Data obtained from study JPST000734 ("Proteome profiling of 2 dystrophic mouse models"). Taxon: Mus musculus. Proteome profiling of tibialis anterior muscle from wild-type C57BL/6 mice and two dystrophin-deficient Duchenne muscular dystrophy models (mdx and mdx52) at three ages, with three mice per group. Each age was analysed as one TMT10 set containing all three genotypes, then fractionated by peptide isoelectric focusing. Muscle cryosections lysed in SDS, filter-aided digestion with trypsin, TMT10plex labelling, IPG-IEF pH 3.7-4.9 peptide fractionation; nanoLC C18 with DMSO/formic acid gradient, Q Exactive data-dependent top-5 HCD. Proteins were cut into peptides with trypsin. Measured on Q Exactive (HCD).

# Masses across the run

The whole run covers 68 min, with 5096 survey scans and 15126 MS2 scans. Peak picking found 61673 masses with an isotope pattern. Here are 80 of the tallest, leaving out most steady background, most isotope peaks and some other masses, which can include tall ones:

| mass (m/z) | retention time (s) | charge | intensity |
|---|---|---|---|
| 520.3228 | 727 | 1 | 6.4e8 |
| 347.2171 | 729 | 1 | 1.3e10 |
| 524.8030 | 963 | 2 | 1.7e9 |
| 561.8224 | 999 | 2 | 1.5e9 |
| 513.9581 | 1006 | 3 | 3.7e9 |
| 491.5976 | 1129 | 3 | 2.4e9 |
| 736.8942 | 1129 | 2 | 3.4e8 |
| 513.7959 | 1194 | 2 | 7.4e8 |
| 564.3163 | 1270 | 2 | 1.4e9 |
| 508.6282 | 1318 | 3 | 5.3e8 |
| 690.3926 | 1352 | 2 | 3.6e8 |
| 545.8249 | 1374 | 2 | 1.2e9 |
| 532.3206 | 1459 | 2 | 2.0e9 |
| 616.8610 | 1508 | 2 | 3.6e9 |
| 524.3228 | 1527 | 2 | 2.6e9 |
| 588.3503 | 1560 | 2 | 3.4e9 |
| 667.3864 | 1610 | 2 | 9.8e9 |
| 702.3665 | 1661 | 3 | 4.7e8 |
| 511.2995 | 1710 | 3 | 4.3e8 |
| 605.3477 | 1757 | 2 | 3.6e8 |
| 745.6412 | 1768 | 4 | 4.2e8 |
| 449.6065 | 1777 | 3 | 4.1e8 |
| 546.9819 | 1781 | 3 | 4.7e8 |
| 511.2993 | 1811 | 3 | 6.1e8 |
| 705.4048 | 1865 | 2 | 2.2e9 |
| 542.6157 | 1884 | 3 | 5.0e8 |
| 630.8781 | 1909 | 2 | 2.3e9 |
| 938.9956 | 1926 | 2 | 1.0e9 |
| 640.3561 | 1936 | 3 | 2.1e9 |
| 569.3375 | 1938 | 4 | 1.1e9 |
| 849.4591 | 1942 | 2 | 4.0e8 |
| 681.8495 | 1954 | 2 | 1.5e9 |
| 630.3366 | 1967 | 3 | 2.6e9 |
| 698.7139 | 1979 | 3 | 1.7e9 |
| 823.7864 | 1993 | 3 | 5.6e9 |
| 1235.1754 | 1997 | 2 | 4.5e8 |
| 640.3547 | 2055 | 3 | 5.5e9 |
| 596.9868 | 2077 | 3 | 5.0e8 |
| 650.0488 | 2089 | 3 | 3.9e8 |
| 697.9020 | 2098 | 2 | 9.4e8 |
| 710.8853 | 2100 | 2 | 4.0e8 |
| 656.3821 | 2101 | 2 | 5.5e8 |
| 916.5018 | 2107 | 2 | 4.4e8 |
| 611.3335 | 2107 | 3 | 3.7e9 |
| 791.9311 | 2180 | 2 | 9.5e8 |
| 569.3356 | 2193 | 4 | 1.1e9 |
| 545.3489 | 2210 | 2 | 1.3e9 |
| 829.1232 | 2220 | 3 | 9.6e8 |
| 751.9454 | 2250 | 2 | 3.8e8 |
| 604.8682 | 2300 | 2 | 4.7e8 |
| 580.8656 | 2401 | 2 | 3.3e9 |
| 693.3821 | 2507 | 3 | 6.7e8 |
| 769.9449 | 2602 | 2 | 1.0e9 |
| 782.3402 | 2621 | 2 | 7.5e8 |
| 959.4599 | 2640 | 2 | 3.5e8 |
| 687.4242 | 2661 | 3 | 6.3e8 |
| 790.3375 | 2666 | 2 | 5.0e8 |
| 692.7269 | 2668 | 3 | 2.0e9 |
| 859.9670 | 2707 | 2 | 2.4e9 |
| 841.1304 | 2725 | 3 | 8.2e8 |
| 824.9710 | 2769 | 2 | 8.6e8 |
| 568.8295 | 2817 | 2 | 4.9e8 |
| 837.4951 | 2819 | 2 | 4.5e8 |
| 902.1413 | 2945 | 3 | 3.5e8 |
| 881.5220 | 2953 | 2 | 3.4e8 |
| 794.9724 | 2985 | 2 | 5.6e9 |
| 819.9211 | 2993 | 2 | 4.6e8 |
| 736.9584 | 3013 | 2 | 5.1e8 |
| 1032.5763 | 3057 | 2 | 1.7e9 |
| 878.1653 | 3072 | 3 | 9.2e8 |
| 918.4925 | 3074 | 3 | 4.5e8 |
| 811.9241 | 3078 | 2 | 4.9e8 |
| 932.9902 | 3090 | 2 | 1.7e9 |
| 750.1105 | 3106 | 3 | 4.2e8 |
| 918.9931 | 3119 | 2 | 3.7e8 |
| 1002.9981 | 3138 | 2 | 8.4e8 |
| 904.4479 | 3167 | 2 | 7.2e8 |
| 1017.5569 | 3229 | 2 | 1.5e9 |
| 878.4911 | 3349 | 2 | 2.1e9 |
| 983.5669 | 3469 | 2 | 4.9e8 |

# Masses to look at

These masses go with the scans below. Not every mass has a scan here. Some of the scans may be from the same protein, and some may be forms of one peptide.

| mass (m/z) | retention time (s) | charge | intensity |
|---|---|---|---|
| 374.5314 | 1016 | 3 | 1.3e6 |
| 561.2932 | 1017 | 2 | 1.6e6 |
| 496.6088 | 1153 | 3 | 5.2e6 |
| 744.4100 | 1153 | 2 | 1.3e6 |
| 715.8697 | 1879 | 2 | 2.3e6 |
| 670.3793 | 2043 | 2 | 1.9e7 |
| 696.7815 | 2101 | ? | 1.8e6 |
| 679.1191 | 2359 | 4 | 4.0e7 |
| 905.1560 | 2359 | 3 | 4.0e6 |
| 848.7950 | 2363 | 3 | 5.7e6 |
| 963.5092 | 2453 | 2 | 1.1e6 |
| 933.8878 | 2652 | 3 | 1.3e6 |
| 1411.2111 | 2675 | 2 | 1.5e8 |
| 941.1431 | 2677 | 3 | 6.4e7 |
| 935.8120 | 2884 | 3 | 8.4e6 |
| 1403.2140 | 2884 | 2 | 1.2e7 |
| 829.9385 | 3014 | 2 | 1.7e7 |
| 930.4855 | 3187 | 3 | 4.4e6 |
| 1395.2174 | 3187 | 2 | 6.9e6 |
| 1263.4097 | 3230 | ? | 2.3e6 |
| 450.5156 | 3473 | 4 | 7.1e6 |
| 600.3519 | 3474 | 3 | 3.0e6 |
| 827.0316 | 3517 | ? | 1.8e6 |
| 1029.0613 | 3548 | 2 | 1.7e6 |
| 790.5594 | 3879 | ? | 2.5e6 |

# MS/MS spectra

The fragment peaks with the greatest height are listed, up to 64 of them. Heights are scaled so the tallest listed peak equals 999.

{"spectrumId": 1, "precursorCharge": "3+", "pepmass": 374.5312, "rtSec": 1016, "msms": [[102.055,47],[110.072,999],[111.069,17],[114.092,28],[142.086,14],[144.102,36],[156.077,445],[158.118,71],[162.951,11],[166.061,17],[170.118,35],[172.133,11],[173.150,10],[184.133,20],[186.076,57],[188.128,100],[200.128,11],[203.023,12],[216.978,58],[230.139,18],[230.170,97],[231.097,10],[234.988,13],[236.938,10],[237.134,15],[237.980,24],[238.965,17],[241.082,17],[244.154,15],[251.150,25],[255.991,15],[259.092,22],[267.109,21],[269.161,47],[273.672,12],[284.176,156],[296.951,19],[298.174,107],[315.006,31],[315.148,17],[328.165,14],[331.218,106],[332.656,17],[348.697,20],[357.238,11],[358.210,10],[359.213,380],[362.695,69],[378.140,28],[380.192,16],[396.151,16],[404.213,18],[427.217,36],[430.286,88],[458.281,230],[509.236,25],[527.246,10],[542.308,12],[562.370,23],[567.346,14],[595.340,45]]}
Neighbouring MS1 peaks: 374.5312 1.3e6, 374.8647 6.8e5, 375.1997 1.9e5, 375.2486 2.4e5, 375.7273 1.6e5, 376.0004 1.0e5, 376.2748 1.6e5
Assignment: (tmt)-EVHEELH - 0.98
From: Titin (Ttn, A2ASS6)
Fragment annotation: 110.072 = immonium H | 156.077 = y1 | 359.213 = b1 | 458.281 = b2 | 298.174 = b3++ | 331.218 = a1 | 230.170 = cleaved tag | 430.286 = a2 | 362.695 = b4++ | 269.161 = y2 | 102.055 = immonium E | 595.340 = b3 | 427.217 = b5++ | 378.140 = int(HEE-H2O) | 509.236 = y4-H2O | 251.150 = y2-H2O | 259.092 = int(EE) | 267.109 = int(HE) | 241.082 = int(EE-H2O) | 332.656 = y5++ | 396.151 = int(HEE) | 380.192 = y3-H2O | 237.134 = int(VH) | 567.346 = a3 | 231.097 = int(EE-CO) | 527.246 = y4

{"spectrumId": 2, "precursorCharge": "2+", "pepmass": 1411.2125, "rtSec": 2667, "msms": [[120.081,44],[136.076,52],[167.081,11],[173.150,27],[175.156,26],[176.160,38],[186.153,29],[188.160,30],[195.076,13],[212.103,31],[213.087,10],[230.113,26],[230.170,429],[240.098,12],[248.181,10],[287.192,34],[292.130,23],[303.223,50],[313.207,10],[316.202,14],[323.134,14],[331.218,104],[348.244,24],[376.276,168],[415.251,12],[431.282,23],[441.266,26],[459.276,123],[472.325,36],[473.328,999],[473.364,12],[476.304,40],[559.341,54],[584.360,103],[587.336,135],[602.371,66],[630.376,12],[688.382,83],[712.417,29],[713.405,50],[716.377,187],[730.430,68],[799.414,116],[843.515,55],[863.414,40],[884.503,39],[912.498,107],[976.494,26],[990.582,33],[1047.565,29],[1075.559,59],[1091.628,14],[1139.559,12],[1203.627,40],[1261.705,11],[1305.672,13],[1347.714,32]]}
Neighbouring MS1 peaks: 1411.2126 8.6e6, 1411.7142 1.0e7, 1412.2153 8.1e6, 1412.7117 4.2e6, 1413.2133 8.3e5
Assignment: (tmt)-TQQEM(ox)LYQTQM(ox)STFIQEPK(tmt) - 0.99
From: Titin (Ttn, A2ASS6)
Fragment annotation: 473.328 = y2 | 230.170 = cleaved tag | 716.377 = b4 | 376.276 = y1 | 587.336 = b3 | 459.276 = b2 | 799.414 = b5-CH4SO | 912.498 = b6-CH4SO | 331.218 = b1 | 584.360 = y3-H2O | 688.382 = a4 | 730.430 = y4 | 602.371 = y3 | 1075.559 = b7-CH4SO | 843.515 = y5 | 559.341 = a3 | 136.076 = immonium Y | 303.223 = a1 | 713.405 = y4-NH3 | 120.081 = immonium F | 863.414 = b5 | 1203.627 = b8-CH4SO | 990.582 = y6 | 212.103 = int(QT-H2O) | 712.417 = y4-H2O | 441.266 = b2-H2O | 976.494 = b6 | 230.113 = int(QT) | 292.130 = int(YQ) | 431.282 = a2 | 1091.628 = y7 | 1139.559 = b7 | 1261.705 = y9-CH4SO

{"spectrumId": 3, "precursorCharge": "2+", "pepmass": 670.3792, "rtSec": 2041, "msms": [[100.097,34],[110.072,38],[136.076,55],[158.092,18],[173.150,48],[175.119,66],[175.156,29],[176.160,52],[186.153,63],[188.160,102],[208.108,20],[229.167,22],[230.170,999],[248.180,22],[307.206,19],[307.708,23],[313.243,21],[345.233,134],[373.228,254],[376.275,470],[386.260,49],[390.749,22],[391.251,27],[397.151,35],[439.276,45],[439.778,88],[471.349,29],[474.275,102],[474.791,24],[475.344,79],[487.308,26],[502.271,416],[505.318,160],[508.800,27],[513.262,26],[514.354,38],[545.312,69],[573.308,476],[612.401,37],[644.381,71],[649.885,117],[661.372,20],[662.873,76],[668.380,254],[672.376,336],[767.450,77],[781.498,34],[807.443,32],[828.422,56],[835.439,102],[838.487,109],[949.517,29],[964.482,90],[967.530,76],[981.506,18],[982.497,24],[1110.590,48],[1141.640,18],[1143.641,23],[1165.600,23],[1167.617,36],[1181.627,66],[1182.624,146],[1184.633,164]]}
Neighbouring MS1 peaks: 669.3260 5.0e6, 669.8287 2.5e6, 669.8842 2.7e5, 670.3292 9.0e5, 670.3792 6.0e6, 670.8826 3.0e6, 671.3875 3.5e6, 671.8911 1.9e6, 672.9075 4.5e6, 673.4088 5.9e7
Assignment: (tmt)-E(me)EAVYEK(tmt) - 0.90
From: Titin (Ttn, A2ASS6)
Fragment annotation: 230.170 = cleaved tag | 573.308 = b3 | 376.275 = y1 | 502.271 = b2 | 672.376 = b4 | 373.228 = b1 | 668.380 = y3 | 505.318 = y2 | 345.233 = a1 | 838.487 = y5 | 835.439 = b5 | 474.275 = a2 | 964.482 = b6 | 767.450 = y4 | 967.530 = y6 | 644.381 = a4 | 545.312 = a3 | 136.076 = immonium Y | 807.443 = a5 | 949.517 = y6-H2O | 487.308 = y2-H2O | 661.372 = precursor-H2O++

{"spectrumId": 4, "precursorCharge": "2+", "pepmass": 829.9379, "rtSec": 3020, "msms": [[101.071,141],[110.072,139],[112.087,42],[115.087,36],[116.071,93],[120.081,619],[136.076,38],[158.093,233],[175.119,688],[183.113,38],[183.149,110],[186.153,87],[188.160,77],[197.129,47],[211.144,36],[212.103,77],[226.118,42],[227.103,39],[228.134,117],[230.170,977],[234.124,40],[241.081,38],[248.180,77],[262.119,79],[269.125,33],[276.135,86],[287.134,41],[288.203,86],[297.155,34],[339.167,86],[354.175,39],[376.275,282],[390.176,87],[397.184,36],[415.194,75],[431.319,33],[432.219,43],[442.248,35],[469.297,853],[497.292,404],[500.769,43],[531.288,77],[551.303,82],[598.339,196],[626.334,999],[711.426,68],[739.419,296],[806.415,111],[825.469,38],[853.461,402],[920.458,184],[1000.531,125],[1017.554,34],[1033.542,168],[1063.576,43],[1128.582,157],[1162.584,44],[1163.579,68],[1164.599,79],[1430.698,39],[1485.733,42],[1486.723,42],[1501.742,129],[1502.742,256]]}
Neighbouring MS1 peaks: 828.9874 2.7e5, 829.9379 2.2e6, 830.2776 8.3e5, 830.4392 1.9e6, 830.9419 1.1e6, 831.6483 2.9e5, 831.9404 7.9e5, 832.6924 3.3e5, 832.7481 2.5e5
Assignment: (tmt)-D(-h2o)GIEINFQVQER - 0.85 or none of these - 0.15
From: Titin (Ttn, A2ASS6)
Fragment annotation: 626.334 = b4 | 230.170 = cleaved tag | 469.297 = a3 | 175.119 = y1 | 120.081 = immonium F | 497.292 = b3 | 853.461 = b6 | 739.419 = b5 | 158.093 = y1-NH3 | 598.339 = a4 | 920.458 = y7 | 1033.542 = y8 | 1128.582 = b8 | 101.071 = immonium Q | 1000.531 = b7 | 228.134 = int(IN) | 806.415 = y6 | 390.176 = int(NFQ) | 276.135 = int(FQ) | 262.119 = int(NF) | 531.288 = y4 | 415.194 = y3-NH3 | 711.426 = a5 | 1162.584 = y9 | 432.219 = y3 | 112.087 = immonium R-NH3 | 287.134 = y2-NH3 | 234.124 = int(NF-CO) | 825.469 = a6

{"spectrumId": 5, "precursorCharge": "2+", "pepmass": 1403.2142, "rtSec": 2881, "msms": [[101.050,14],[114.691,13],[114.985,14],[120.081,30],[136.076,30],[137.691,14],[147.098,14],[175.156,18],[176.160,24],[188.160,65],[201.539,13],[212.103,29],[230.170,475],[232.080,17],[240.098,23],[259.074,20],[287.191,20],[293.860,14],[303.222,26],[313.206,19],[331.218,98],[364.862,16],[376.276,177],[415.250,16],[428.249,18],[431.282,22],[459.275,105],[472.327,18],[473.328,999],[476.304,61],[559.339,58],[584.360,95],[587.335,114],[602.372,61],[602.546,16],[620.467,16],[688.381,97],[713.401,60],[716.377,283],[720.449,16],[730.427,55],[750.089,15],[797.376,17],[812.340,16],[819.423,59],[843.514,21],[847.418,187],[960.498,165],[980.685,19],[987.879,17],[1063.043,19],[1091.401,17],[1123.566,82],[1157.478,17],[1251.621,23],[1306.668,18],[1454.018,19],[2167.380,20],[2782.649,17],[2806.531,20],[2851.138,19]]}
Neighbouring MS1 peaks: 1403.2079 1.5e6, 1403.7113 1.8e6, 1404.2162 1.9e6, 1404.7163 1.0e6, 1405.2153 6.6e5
Against scan 2, this peptide measures about 16.00 Da lighter. The peaks in common include that scan's b2, b3, b4, y1, y2, y3, y4 and y5. Moved by the same mass: that scan's b5 to 847.418, b6 to 960.498, b7 to 1123.566.
Assignment: (tmt)-TQQEMLYQTQM(ox)STFIQEPK(tmt) - 0.99
From: Titin (Ttn, A2ASS6)
Fragment annotation: 473.328 = y2 | 230.170 = cleaved tag | 716.377 = b4 | 847.418 = b5 | 376.276 = y1 | 960.498 = b6 | 587.335 = b3 | 459.275 = b2 | 331.218 = b1 | 688.381 = a4 | 584.360 = y3-H2O | 1123.566 = b7 | 602.372 = y3 | 713.401 = y4-NH3 | 819.423 = a5 | 559.339 = a3 | 730.427 = y4 | 120.081 = immonium F | 136.076 = immonium Y | 303.222 = a1 | 1251.621 = b8 | 431.282 = a2 | 843.514 = y5

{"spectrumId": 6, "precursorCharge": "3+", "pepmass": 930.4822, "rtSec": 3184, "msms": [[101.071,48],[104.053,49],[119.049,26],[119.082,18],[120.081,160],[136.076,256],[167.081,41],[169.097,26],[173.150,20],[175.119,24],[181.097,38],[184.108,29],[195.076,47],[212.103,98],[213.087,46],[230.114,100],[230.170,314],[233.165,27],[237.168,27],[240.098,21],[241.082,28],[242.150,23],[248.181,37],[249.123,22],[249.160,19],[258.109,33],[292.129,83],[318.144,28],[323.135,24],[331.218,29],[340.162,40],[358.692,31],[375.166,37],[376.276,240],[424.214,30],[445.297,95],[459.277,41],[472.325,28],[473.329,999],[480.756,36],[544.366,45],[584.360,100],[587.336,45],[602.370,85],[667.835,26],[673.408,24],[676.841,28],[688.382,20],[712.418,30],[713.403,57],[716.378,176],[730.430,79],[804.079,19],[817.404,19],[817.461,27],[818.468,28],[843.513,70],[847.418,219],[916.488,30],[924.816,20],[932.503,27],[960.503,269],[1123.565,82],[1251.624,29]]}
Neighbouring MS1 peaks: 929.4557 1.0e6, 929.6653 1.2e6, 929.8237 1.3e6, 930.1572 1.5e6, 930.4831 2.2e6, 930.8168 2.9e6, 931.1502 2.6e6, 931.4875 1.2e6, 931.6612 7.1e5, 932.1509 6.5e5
Compared with scan 5, this peptide measures about 15.99 Da lighter. Shared peaks include that scan's b6, b7, b8, y1, y2, y3, y4 and y5.
Assignment: (tmt)-TQQEMLYQTQMSTFIQEPK(tmt) - 0.99
From: Titin (Ttn, A2ASS6)
Fragment annotation: 473.329 = y2 | 230.170 = cleaved tag | 960.503 = b6 | 136.076 = immonium Y | 376.276 = y1 | 847.418 = b5 | 716.378 = b4 | 120.081 = immonium F | 584.360 = y3-H2O | 230.114 = int(QT) | 212.103 = int(QT-H2O) | 602.370 = y3 | 292.129 = int(YQ) | 1123.565 = b7 | 730.430 = y4 | 843.513 = y5 | 713.403 = y4-NH3 | 104.053 = immonium M | 101.071 = immonium Q | 587.336 = b3 | 459.277 = b2 | 258.109 = int(QE) | 712.418 = y4-H2O | 1251.624 = b8 | 331.218 = b1 | 237.168 = y2++ | 932.503 = a6 | 242.150 = int(IQ) | 249.123 = int(TF) | 240.098 = int(QE-H2O) | 688.382 = a4

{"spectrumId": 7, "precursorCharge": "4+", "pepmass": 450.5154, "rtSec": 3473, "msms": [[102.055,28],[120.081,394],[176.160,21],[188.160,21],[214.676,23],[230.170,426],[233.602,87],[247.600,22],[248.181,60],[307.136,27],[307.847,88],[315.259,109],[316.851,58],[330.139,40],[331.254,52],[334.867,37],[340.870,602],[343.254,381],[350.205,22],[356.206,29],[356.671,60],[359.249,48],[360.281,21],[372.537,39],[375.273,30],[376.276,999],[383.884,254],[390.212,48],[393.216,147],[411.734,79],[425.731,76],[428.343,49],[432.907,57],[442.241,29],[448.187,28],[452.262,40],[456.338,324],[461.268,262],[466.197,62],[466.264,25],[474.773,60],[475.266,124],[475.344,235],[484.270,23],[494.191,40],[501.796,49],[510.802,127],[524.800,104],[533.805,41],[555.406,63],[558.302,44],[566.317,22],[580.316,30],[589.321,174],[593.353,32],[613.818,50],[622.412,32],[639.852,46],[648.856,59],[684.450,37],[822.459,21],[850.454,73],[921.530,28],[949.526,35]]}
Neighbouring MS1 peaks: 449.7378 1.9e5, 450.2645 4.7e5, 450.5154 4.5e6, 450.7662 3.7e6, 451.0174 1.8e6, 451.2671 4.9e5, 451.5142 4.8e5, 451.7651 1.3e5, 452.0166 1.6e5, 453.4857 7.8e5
Assignment: no confident match

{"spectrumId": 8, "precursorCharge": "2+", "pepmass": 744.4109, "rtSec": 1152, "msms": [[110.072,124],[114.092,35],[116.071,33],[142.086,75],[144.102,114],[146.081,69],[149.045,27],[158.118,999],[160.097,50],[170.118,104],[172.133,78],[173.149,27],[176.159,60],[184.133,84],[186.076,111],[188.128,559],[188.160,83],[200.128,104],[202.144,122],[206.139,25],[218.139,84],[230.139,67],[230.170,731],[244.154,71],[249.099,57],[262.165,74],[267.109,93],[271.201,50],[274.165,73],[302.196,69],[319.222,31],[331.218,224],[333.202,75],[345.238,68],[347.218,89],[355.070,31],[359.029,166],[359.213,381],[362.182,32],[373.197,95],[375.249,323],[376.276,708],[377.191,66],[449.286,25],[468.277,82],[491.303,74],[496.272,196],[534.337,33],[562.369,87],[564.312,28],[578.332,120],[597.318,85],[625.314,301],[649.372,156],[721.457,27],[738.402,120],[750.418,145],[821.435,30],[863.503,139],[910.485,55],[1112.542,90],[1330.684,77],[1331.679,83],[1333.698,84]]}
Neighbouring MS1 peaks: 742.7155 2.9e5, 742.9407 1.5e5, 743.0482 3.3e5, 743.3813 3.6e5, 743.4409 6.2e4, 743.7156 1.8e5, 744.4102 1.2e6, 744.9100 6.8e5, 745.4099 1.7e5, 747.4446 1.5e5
Assignment: (tmt)-EHELTASDK(tmt) - 0.99
From: Titin (Ttn, A2ASS6)
Fragment annotation: 230.170 = cleaved tag | 376.276 = y1 | 359.213 = b1 | 625.314 = b3 | 331.218 = a1 | 496.272 = b2 | 649.372 = y4 | 750.418 = y5 | 863.503 = y6 | 110.072 = immonium H | 578.332 = y3 | 738.402 = b4 | 1112.542 = b8 | 597.318 = a3 | 468.277 = a2 | 491.303 = y2 | 910.485 = b6 | 821.435 = b5-H2O

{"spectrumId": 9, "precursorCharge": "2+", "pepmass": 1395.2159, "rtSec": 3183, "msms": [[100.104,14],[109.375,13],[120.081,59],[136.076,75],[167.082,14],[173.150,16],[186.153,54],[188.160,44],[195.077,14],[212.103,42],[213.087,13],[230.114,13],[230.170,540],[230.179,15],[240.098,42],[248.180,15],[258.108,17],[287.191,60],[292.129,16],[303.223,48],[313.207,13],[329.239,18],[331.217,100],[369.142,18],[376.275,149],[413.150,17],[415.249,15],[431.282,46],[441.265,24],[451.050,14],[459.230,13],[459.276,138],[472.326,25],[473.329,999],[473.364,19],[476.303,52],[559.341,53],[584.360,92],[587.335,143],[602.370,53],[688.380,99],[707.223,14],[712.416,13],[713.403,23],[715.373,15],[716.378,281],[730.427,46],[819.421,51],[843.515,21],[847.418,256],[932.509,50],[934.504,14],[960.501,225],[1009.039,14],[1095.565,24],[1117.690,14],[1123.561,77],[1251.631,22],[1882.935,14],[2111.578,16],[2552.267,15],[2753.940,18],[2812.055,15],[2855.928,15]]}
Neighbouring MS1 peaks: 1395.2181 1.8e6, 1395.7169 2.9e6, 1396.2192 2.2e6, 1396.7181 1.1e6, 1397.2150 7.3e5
The same neutral mass as scan 6, at another charge and at about the same time. Shared peaks include that scan's b6, b7, b8, y1, y2, y3, y4 and y5.
Assignment: (tmt)-TQQEMLYQTQMSTFIQEPK(tmt) - 0.99
From: Titin (Ttn, A2ASS6)
Fragment annotation: 473.329 = y2 | 230.170 = cleaved tag | 716.378 = b4 | 847.418 = b5 | 960.501 = b6 | 376.275 = y1 | 587.335 = b3 | 459.276 = b2 | 331.217 = b1 | 688.380 = a4 | 584.360 = y3-H2O | 1123.561 = b7 | 136.076 = immonium Y | 120.081 = immonium F | 559.341 = a3 | 602.370 = y3 | 819.421 = a5 | 932.509 = a6 | 303.223 = a1 | 730.427 = y4 | 431.282 = a2 | 240.098 = int(QE-H2O) | 212.103 = int(QT-H2O) | 441.265 = b2-H2O | 1095.565 = a7 | 713.403 = y4-NH3 | 1251.631 = b8 | 843.515 = y5 | 258.108 = int(QE) | 292.129 = int(YQ) | 712.416 = y4-H2O | 230.114 = int(QT)

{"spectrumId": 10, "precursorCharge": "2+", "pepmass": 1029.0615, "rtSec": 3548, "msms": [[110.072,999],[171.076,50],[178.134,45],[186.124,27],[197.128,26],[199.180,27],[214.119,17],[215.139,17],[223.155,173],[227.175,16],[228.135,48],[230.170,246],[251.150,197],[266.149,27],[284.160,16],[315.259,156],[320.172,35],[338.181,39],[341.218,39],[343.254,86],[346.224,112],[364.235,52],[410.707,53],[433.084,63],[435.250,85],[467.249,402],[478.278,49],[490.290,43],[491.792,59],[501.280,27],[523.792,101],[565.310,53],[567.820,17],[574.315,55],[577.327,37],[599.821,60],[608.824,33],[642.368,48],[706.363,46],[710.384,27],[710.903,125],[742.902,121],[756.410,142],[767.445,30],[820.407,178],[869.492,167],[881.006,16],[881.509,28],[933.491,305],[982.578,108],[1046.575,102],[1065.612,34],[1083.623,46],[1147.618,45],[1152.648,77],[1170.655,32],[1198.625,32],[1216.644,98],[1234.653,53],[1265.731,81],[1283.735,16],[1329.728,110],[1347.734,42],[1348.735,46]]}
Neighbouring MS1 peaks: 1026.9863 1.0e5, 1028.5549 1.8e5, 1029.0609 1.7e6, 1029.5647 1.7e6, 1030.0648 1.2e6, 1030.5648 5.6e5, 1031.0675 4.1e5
Assignment: (tmt)-IM(ox)SENLLTSIHILNVD - 0.99
From: Titin (Ttn, A2ASS6)
Fragment annotation: 110.072 = immonium H | 933.491 = b6 | 230.170 = cleaved tag | 251.150 = int(IH) | 820.407 = b5 | 223.155 = int(IH-CO) | 869.492 = b6-CH4SO | 315.259 = a1 | 756.410 = b5-CH4SO | 742.902 = b11++ | 1329.728 = b10-H2O | 982.578 = b7-CH4SO | 1046.575 = b7 | 1216.644 = b9-H2O | 343.254 = b1 | 1234.653 = b9 | 364.235 = int(IHI) | 478.278 = int(HILN) | 228.135 = int(NL) | 642.368 = b4-CH4SO | 1348.735 = b10 M+1 | 706.363 = b4 | 1083.623 = b8-CH4SO | 1147.618 = b8 | 490.290 = b2 | 1347.734 = b10 | 341.218 = int(NLL) | 338.181 = int(SIH) | 577.327 = b3 | 320.172 = int(SIH-H2O) | 1170.655 = b9-CH4SO | 186.124 = int(NV-CO) | 199.180 = int(LL-CO) | 710.384 = y6 | 197.128 = int(LT-H2O) | 214.119 = int(NV) | 215.139 = int(LT) | 1283.735 = b10-CH4SO | 227.175 = int(LL)

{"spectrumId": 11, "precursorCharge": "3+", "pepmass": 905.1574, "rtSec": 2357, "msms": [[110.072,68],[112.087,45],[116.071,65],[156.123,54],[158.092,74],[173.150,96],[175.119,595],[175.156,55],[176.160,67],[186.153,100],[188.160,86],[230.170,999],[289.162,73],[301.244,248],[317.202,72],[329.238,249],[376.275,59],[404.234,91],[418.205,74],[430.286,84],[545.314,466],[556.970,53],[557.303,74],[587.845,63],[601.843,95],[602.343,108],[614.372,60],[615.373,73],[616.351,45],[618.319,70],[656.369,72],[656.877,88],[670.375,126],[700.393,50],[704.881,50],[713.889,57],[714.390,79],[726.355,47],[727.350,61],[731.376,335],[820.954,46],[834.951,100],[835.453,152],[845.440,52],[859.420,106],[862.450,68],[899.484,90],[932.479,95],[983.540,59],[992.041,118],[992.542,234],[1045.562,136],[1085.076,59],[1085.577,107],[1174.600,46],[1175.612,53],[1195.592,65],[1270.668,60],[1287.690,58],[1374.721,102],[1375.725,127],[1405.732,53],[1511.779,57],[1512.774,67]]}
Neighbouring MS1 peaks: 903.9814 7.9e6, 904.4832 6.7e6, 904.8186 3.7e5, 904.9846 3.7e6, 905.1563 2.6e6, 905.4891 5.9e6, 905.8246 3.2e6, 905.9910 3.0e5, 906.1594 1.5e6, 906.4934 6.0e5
Assignment: (tmt)-VTDADNK(tmt)HSLELSNLTVQDR - 0.99
From: Titin (Ttn, A2ASS6)
Fragment annotation: 230.170 = cleaved tag | 175.119 = y1 | 545.314 = b3 | 731.376 = b5 | 329.238 = b1 | 301.244 = a1 | 835.453 = b11++ M+1 | 1045.562 = y9 | 1375.725 = y12 M+1 | 670.375 = b8++ | 602.343 = b7++ M+1 | 1085.577 = y17++ M+1 | 1374.721 = y12 | 834.951 = b11++ | 601.843 = b7++ | 932.479 = y8 | 899.484 = precursor-NH3+++ | 430.286 = b2 | 714.390 = b9++ M+1 | 418.205 = y3 | 158.092 = y1-NH3 | 618.319 = y5 | 110.072 = immonium H | 1512.774 = y13 M+1 | 1270.668 = y11-NH3 | 983.540 = y15-NH3++ | 1085.076 = y17++ | 1287.690 = y11 | 1511.779 = y13 | 713.889 = b9++ | 1175.612 = y10 M+1 | 845.440 = y7 | 704.881 = b9-H2O++ | 1174.600 = y10 | 616.351 = b4 | 112.087 = immonium R-NH3

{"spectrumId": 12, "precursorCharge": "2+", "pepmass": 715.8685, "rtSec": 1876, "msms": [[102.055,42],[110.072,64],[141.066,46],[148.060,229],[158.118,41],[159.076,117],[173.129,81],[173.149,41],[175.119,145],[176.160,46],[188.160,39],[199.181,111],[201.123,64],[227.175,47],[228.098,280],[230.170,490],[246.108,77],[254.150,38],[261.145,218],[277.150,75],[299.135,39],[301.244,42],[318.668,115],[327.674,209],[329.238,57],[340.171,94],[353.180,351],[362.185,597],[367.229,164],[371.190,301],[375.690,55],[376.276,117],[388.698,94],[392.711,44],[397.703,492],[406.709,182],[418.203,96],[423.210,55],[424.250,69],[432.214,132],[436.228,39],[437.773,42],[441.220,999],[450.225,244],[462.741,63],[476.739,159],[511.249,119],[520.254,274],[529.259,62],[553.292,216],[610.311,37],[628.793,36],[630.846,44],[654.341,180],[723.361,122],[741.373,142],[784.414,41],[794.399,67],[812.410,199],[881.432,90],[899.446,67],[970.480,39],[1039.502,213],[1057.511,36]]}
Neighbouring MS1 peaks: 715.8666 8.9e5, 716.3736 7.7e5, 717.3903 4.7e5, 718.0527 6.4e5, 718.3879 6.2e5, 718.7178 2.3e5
Assignment: (tmt)-HGETSASASLLE - 0.99
From: Titin (Ttn, A2ASS6)
Fragment annotation: 441.220 = b7-H2O++ | 397.703 = b6-H2O++ | 230.170 = cleaved tag | 228.098 = int(SAS-H2O) | 520.254 = b9-H2O++ | 450.225 = b7++ | 148.060 = y1 | 261.145 = y2 | 553.292 = b3 | 1039.502 = b9-H2O | 812.410 = b6 | 406.709 = b6++ | 654.341 = b4 | 367.229 = b1 | 476.739 = b8-H2O++ | 741.373 = b5 | 723.361 = b5-H2O | 159.076 = int(SA) | 199.181 = int(LL-CO) | 881.432 = b7-H2O | 173.129 = int(SL-CO) | 246.108 = int(SAS) | 424.250 = b2 | 899.446 = b7 | 794.399 = b6-H2O | 110.072 = immonium H | 201.123 = int(SL) | 529.259 = b9++ | 227.175 = int(LL) | 141.066 = int(SA-H2O) | 102.055 = immonium E | 784.414 = a6 | 970.480 = b8 | 1057.511 = b9

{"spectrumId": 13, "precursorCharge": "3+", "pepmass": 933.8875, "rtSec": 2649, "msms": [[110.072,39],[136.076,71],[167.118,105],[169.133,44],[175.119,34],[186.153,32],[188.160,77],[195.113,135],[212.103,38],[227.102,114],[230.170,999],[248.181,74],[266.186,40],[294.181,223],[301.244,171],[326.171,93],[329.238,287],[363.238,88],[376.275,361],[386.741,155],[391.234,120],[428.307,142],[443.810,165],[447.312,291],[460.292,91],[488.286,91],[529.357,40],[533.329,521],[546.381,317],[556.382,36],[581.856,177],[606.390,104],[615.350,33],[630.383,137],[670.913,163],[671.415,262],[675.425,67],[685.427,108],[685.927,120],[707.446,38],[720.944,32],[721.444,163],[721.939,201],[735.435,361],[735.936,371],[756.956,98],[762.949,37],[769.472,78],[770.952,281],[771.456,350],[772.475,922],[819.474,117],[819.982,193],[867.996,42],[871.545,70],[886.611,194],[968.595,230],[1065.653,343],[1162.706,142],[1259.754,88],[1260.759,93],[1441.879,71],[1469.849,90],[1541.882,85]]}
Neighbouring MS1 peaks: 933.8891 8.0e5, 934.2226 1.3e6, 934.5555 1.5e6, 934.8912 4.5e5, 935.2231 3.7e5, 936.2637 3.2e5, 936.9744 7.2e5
Assignment: (tmt)-VVTK(tmt)PK(succ)EEAPPPPVPEVAK(tmt) - 0.90
From: a variant or close relative of Titin (Ttn, A2ASS6)
Fragment annotation: 230.170 = cleaved tag | 772.475 = y5 | 533.329 = y8++ | 735.936 = b8++ M+1 | 376.275 = y1 | 735.435 = b8++ | 771.456 = b9++ M+1 | 1065.653 = y8 | 546.381 = y3 | 447.312 = y2 | 329.238 = b1 | 770.952 = b9++ | 671.415 = b7++ M+1 | 968.595 = y7 | 294.181 = int(PPV) | 886.611 = b4 | 819.982 = b10++ M+1 | 581.856 = y9++ | 301.244 = a1 | 443.810 = b4++ | 670.913 = b7++ | 386.741 = y5++ | 1162.706 = y9 | 428.307 = b2 | 630.383 = y10++ | 195.113 = int(PP) | 391.234 = int(PPPV) | 819.474 = b10++ | 227.102 = int(PE) | 167.118 = int(PP-CO) | 606.390 = b6++ | 326.171 = int(PK(succ)) | 1260.759 = y10 M+1 | 488.286 = int(PPPPV) | 1469.849 = b8 | 1259.754 = y10 | 871.545 = y6 | 675.425 = y4 | 867.996 = b11++ | 529.357 = b3

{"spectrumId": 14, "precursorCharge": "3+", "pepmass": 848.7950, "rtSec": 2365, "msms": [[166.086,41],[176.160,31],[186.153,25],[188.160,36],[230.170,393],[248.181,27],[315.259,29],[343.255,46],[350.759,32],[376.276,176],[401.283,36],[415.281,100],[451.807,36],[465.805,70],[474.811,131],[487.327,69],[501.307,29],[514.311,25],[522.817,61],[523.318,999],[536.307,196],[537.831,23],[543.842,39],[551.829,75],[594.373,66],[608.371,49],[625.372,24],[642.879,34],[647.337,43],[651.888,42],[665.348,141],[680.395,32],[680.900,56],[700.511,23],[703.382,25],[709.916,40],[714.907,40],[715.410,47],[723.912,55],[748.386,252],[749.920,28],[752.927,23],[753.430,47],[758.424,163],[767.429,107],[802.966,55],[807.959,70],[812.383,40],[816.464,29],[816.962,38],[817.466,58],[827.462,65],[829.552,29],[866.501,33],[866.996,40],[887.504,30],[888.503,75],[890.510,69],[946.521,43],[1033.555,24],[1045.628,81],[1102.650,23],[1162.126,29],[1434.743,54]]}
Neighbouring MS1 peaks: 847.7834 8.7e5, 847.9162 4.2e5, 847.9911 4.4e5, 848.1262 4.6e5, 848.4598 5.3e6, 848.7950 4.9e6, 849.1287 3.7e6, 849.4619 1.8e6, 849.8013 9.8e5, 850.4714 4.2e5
Assignment: (tmt)-LK(tmt)ETN(deam)GLSGSSVVM(ox)EC(cam)K(tmt) as its M+1 isotope - 0.90
From: Titin (Ttn, A2ASS6)
Fragment annotation: 523.318 = b5++ | 230.170 = cleaved tag | 748.386 = y4-CH4SO | 536.307 = y2 | 376.276 = y1 | 758.424 = b11-H2O++ | 665.348 = y3 | 767.429 = b11++ | 415.281 = b3++ | 1045.628 = b5 | 551.829 = b6++ | 807.959 = b12-H2O++ | 465.805 = b4++ | 817.466 = b12++ M+1 | 680.900 = b9++ M+1 | 723.912 = b10++ | 1434.743 = y12-CH4SO | 608.371 = b7++ | 715.410 = b10-H2O++ M+1 | 343.255 = b1 | 946.521 = y6-CH4SO | 647.337 = y3-H2O | 651.888 = b8++ | 812.383 = y4 | 866.996 = b13++ M+1 | 714.907 = b10-H2O++ | 816.962 = b12++ | 642.879 = b8-H2O++ | 866.501 = b13++ | 680.395 = b9++ | 350.759 = b2++ | 829.552 = b3 | 315.259 = a1 | 703.382 = int(K(tmt)ETN(deam)) | 514.311 = b5-H2O++ | 1033.555 = y7-CH4SO | 1102.650 = b6 | 700.511 = b2

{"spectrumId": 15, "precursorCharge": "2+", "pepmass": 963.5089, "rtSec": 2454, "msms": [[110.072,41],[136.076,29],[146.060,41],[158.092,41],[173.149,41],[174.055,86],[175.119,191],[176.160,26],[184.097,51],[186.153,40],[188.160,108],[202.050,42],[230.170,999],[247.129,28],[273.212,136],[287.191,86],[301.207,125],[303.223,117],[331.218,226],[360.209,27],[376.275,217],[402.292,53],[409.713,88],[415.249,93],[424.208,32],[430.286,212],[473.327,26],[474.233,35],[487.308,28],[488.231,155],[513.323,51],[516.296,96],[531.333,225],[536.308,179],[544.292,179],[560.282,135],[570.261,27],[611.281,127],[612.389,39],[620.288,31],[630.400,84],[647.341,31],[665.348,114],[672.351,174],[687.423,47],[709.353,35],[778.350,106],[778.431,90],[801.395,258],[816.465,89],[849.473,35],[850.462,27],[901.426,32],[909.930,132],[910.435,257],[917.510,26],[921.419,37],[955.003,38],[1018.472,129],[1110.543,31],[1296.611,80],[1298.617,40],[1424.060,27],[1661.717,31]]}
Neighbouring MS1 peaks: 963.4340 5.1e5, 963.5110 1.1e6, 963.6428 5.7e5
Assignment: (tmt)-TVTVGETC(cam)ALEC(cam)K(tmt) - 0.99
From: Titin (Ttn, A2ASS6)
Fragment annotation: 230.170 = cleaved tag | 331.218 = b1 | 531.333 = b3 | 376.275 = y1 | 430.286 = b2 | 536.308 = y2 | 303.223 = a1 | 665.348 = y3 | 778.431 = y4 | 816.465 = b6 | 630.400 = b4 | 1296.611 = y9 | 402.292 = a2 | 513.323 = b3-H2O | 687.423 = b5 | 612.389 = b4-H2O | 849.473 = y5 | 1110.543 = y7 | 647.341 = y3-H2O | 917.510 = b7

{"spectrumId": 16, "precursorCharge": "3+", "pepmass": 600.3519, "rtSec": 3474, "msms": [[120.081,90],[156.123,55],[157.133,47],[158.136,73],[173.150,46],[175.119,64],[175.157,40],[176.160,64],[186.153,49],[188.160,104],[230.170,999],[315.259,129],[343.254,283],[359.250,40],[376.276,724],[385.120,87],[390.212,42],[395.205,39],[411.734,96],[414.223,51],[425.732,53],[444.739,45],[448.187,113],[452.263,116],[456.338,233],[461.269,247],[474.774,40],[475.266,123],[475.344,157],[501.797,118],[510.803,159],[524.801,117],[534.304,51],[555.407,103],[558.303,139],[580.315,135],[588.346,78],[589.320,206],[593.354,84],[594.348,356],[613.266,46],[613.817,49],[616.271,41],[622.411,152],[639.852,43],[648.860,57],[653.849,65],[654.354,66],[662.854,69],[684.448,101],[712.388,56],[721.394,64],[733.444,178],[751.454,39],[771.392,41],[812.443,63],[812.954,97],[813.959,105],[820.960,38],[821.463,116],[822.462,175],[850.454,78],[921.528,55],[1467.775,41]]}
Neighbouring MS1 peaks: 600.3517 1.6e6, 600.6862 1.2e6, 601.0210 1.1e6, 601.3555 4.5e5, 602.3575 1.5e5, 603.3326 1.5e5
Assignment: unidentified

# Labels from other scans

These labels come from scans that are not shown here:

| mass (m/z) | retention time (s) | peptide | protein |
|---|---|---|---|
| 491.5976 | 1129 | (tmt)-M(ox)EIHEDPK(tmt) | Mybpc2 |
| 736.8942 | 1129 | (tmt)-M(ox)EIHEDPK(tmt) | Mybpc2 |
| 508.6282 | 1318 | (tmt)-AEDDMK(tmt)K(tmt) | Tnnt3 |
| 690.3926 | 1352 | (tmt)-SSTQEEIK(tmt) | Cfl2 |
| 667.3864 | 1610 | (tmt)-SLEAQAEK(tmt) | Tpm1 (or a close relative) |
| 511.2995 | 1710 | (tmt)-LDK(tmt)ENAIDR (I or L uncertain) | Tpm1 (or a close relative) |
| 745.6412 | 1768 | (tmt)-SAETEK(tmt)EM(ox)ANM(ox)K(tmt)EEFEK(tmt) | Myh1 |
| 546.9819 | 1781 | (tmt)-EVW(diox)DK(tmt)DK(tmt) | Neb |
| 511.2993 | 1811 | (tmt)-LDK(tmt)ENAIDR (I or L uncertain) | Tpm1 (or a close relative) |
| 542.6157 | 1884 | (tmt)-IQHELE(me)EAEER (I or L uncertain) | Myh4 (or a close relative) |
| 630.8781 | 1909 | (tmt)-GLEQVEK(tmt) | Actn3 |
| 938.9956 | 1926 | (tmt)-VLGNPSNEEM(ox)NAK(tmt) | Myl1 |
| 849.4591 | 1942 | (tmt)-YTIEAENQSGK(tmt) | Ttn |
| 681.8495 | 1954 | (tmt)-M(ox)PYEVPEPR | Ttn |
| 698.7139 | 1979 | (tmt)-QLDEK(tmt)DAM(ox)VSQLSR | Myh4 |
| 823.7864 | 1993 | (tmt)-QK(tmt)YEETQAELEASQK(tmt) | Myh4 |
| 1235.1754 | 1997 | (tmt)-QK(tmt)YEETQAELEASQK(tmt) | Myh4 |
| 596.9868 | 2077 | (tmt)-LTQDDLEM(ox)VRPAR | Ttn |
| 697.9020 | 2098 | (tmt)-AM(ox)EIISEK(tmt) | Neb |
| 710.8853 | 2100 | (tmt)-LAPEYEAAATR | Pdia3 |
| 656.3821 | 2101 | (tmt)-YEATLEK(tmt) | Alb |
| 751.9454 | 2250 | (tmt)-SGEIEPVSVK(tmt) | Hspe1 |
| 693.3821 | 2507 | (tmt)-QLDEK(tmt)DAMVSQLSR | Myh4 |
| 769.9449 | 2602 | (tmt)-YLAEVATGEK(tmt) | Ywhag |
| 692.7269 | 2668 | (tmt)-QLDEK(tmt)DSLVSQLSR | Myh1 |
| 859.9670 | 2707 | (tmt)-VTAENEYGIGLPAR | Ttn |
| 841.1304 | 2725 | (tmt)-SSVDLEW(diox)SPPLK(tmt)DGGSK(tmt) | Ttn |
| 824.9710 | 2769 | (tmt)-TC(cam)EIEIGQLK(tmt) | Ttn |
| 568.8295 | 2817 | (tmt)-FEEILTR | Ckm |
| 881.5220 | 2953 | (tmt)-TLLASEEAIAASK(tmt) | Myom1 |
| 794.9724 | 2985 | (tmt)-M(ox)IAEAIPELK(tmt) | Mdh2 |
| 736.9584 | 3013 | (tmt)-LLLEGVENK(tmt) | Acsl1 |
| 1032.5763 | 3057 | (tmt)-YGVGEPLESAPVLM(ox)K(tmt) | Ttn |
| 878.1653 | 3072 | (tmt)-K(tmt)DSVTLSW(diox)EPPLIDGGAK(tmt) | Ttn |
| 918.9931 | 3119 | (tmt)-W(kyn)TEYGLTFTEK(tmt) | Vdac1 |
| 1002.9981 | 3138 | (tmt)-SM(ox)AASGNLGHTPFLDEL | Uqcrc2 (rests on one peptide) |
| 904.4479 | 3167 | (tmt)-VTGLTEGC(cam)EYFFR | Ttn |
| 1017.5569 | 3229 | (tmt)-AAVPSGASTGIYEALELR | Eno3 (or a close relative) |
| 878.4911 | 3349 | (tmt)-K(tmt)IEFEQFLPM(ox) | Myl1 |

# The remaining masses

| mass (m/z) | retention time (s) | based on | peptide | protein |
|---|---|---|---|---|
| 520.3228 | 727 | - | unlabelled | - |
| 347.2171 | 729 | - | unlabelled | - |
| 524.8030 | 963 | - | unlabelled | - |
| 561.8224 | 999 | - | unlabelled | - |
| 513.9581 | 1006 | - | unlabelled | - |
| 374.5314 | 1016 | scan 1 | (tmt)-EVHEELH | Ttn |
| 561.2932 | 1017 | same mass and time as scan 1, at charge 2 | (tmt)-EVHEELH | Ttn |
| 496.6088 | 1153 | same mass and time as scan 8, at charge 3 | (tmt)-EHELTASDK(tmt) | Ttn |
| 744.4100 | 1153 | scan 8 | (tmt)-EHELTASDK(tmt) | Ttn |
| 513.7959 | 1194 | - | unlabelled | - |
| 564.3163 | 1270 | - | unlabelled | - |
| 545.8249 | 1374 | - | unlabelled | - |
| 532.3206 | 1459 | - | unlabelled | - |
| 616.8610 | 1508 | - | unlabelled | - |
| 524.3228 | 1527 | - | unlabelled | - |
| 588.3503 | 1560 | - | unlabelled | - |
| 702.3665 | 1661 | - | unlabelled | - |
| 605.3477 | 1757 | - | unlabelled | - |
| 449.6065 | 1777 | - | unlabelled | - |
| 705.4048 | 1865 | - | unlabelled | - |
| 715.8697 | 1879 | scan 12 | (tmt)-HGETSASASLLE | Ttn |
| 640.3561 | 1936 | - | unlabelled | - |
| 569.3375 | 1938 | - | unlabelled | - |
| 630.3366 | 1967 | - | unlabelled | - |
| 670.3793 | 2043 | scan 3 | (tmt)-E(me)EAVYEK(tmt) | Ttn |
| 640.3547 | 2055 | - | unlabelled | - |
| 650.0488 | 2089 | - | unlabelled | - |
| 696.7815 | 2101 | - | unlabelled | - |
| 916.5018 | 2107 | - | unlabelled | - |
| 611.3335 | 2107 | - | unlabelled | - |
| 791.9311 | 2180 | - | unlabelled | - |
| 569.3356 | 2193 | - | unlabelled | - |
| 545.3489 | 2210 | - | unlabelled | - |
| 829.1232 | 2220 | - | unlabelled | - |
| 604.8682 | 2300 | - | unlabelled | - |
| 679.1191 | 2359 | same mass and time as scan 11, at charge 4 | (tmt)-VTDADNK(tmt)HSLELSNLTVQDR | Ttn |
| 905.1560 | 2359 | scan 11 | (tmt)-VTDADNK(tmt)HSLELSNLTVQDR | Ttn |
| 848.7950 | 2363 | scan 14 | (tmt)-LK(tmt)ETN(deam)GLSGSSVVM(ox)EC(cam)K(tmt) as its M+1 isotope | Ttn |
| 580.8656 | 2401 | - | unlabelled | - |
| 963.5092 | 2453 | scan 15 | (tmt)-TVTVGETC(cam)ALEC(cam)K(tmt) | Ttn |
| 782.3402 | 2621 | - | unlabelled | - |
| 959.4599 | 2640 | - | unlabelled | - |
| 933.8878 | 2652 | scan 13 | (tmt)-VVTK(tmt)PK(succ)EEAPPPPVPEVAK(tmt) | a variant or close relative of Ttn |
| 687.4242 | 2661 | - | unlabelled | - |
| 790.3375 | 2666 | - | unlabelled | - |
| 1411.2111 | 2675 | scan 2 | (tmt)-TQQEM(ox)LYQTQM(ox)STFIQEPK(tmt) | Ttn |
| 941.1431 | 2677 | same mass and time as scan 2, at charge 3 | (tmt)-TQQEM(ox)LYQTQM(ox)STFIQEPK(tmt) | Ttn |
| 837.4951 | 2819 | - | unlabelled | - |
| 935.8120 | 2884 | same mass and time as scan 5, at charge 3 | (tmt)-TQQEMLYQTQM(ox)STFIQEPK(tmt) | Ttn |
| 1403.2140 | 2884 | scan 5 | (tmt)-TQQEMLYQTQM(ox)STFIQEPK(tmt) | Ttn |
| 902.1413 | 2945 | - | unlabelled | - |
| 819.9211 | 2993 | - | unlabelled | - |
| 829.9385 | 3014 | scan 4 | (tmt)-D(-h2o)GIEINFQVQER | Ttn |
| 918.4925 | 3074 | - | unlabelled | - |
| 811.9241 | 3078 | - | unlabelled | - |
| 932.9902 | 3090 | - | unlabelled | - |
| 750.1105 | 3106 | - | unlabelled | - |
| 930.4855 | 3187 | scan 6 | (tmt)-TQQEMLYQTQMSTFIQEPK(tmt) | Ttn |
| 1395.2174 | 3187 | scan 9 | (tmt)-TQQEMLYQTQMSTFIQEPK(tmt) | Ttn |
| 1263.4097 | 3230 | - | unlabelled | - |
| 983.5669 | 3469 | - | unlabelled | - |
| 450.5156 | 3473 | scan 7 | unlabelled | - |
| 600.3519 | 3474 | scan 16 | unlabelled | - |
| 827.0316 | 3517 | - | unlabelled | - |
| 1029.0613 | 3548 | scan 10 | (tmt)-IM(ox)SENLLTSIHILNVD | Ttn |
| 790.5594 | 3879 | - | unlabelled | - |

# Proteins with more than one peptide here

- Scans 1, 2, 3, 4, 5, 6, 8, 9, 10, 11, 12, 13, 14 and 15: 11 peptides of Titin (Ttn, A2ASS6) or of its close relatives.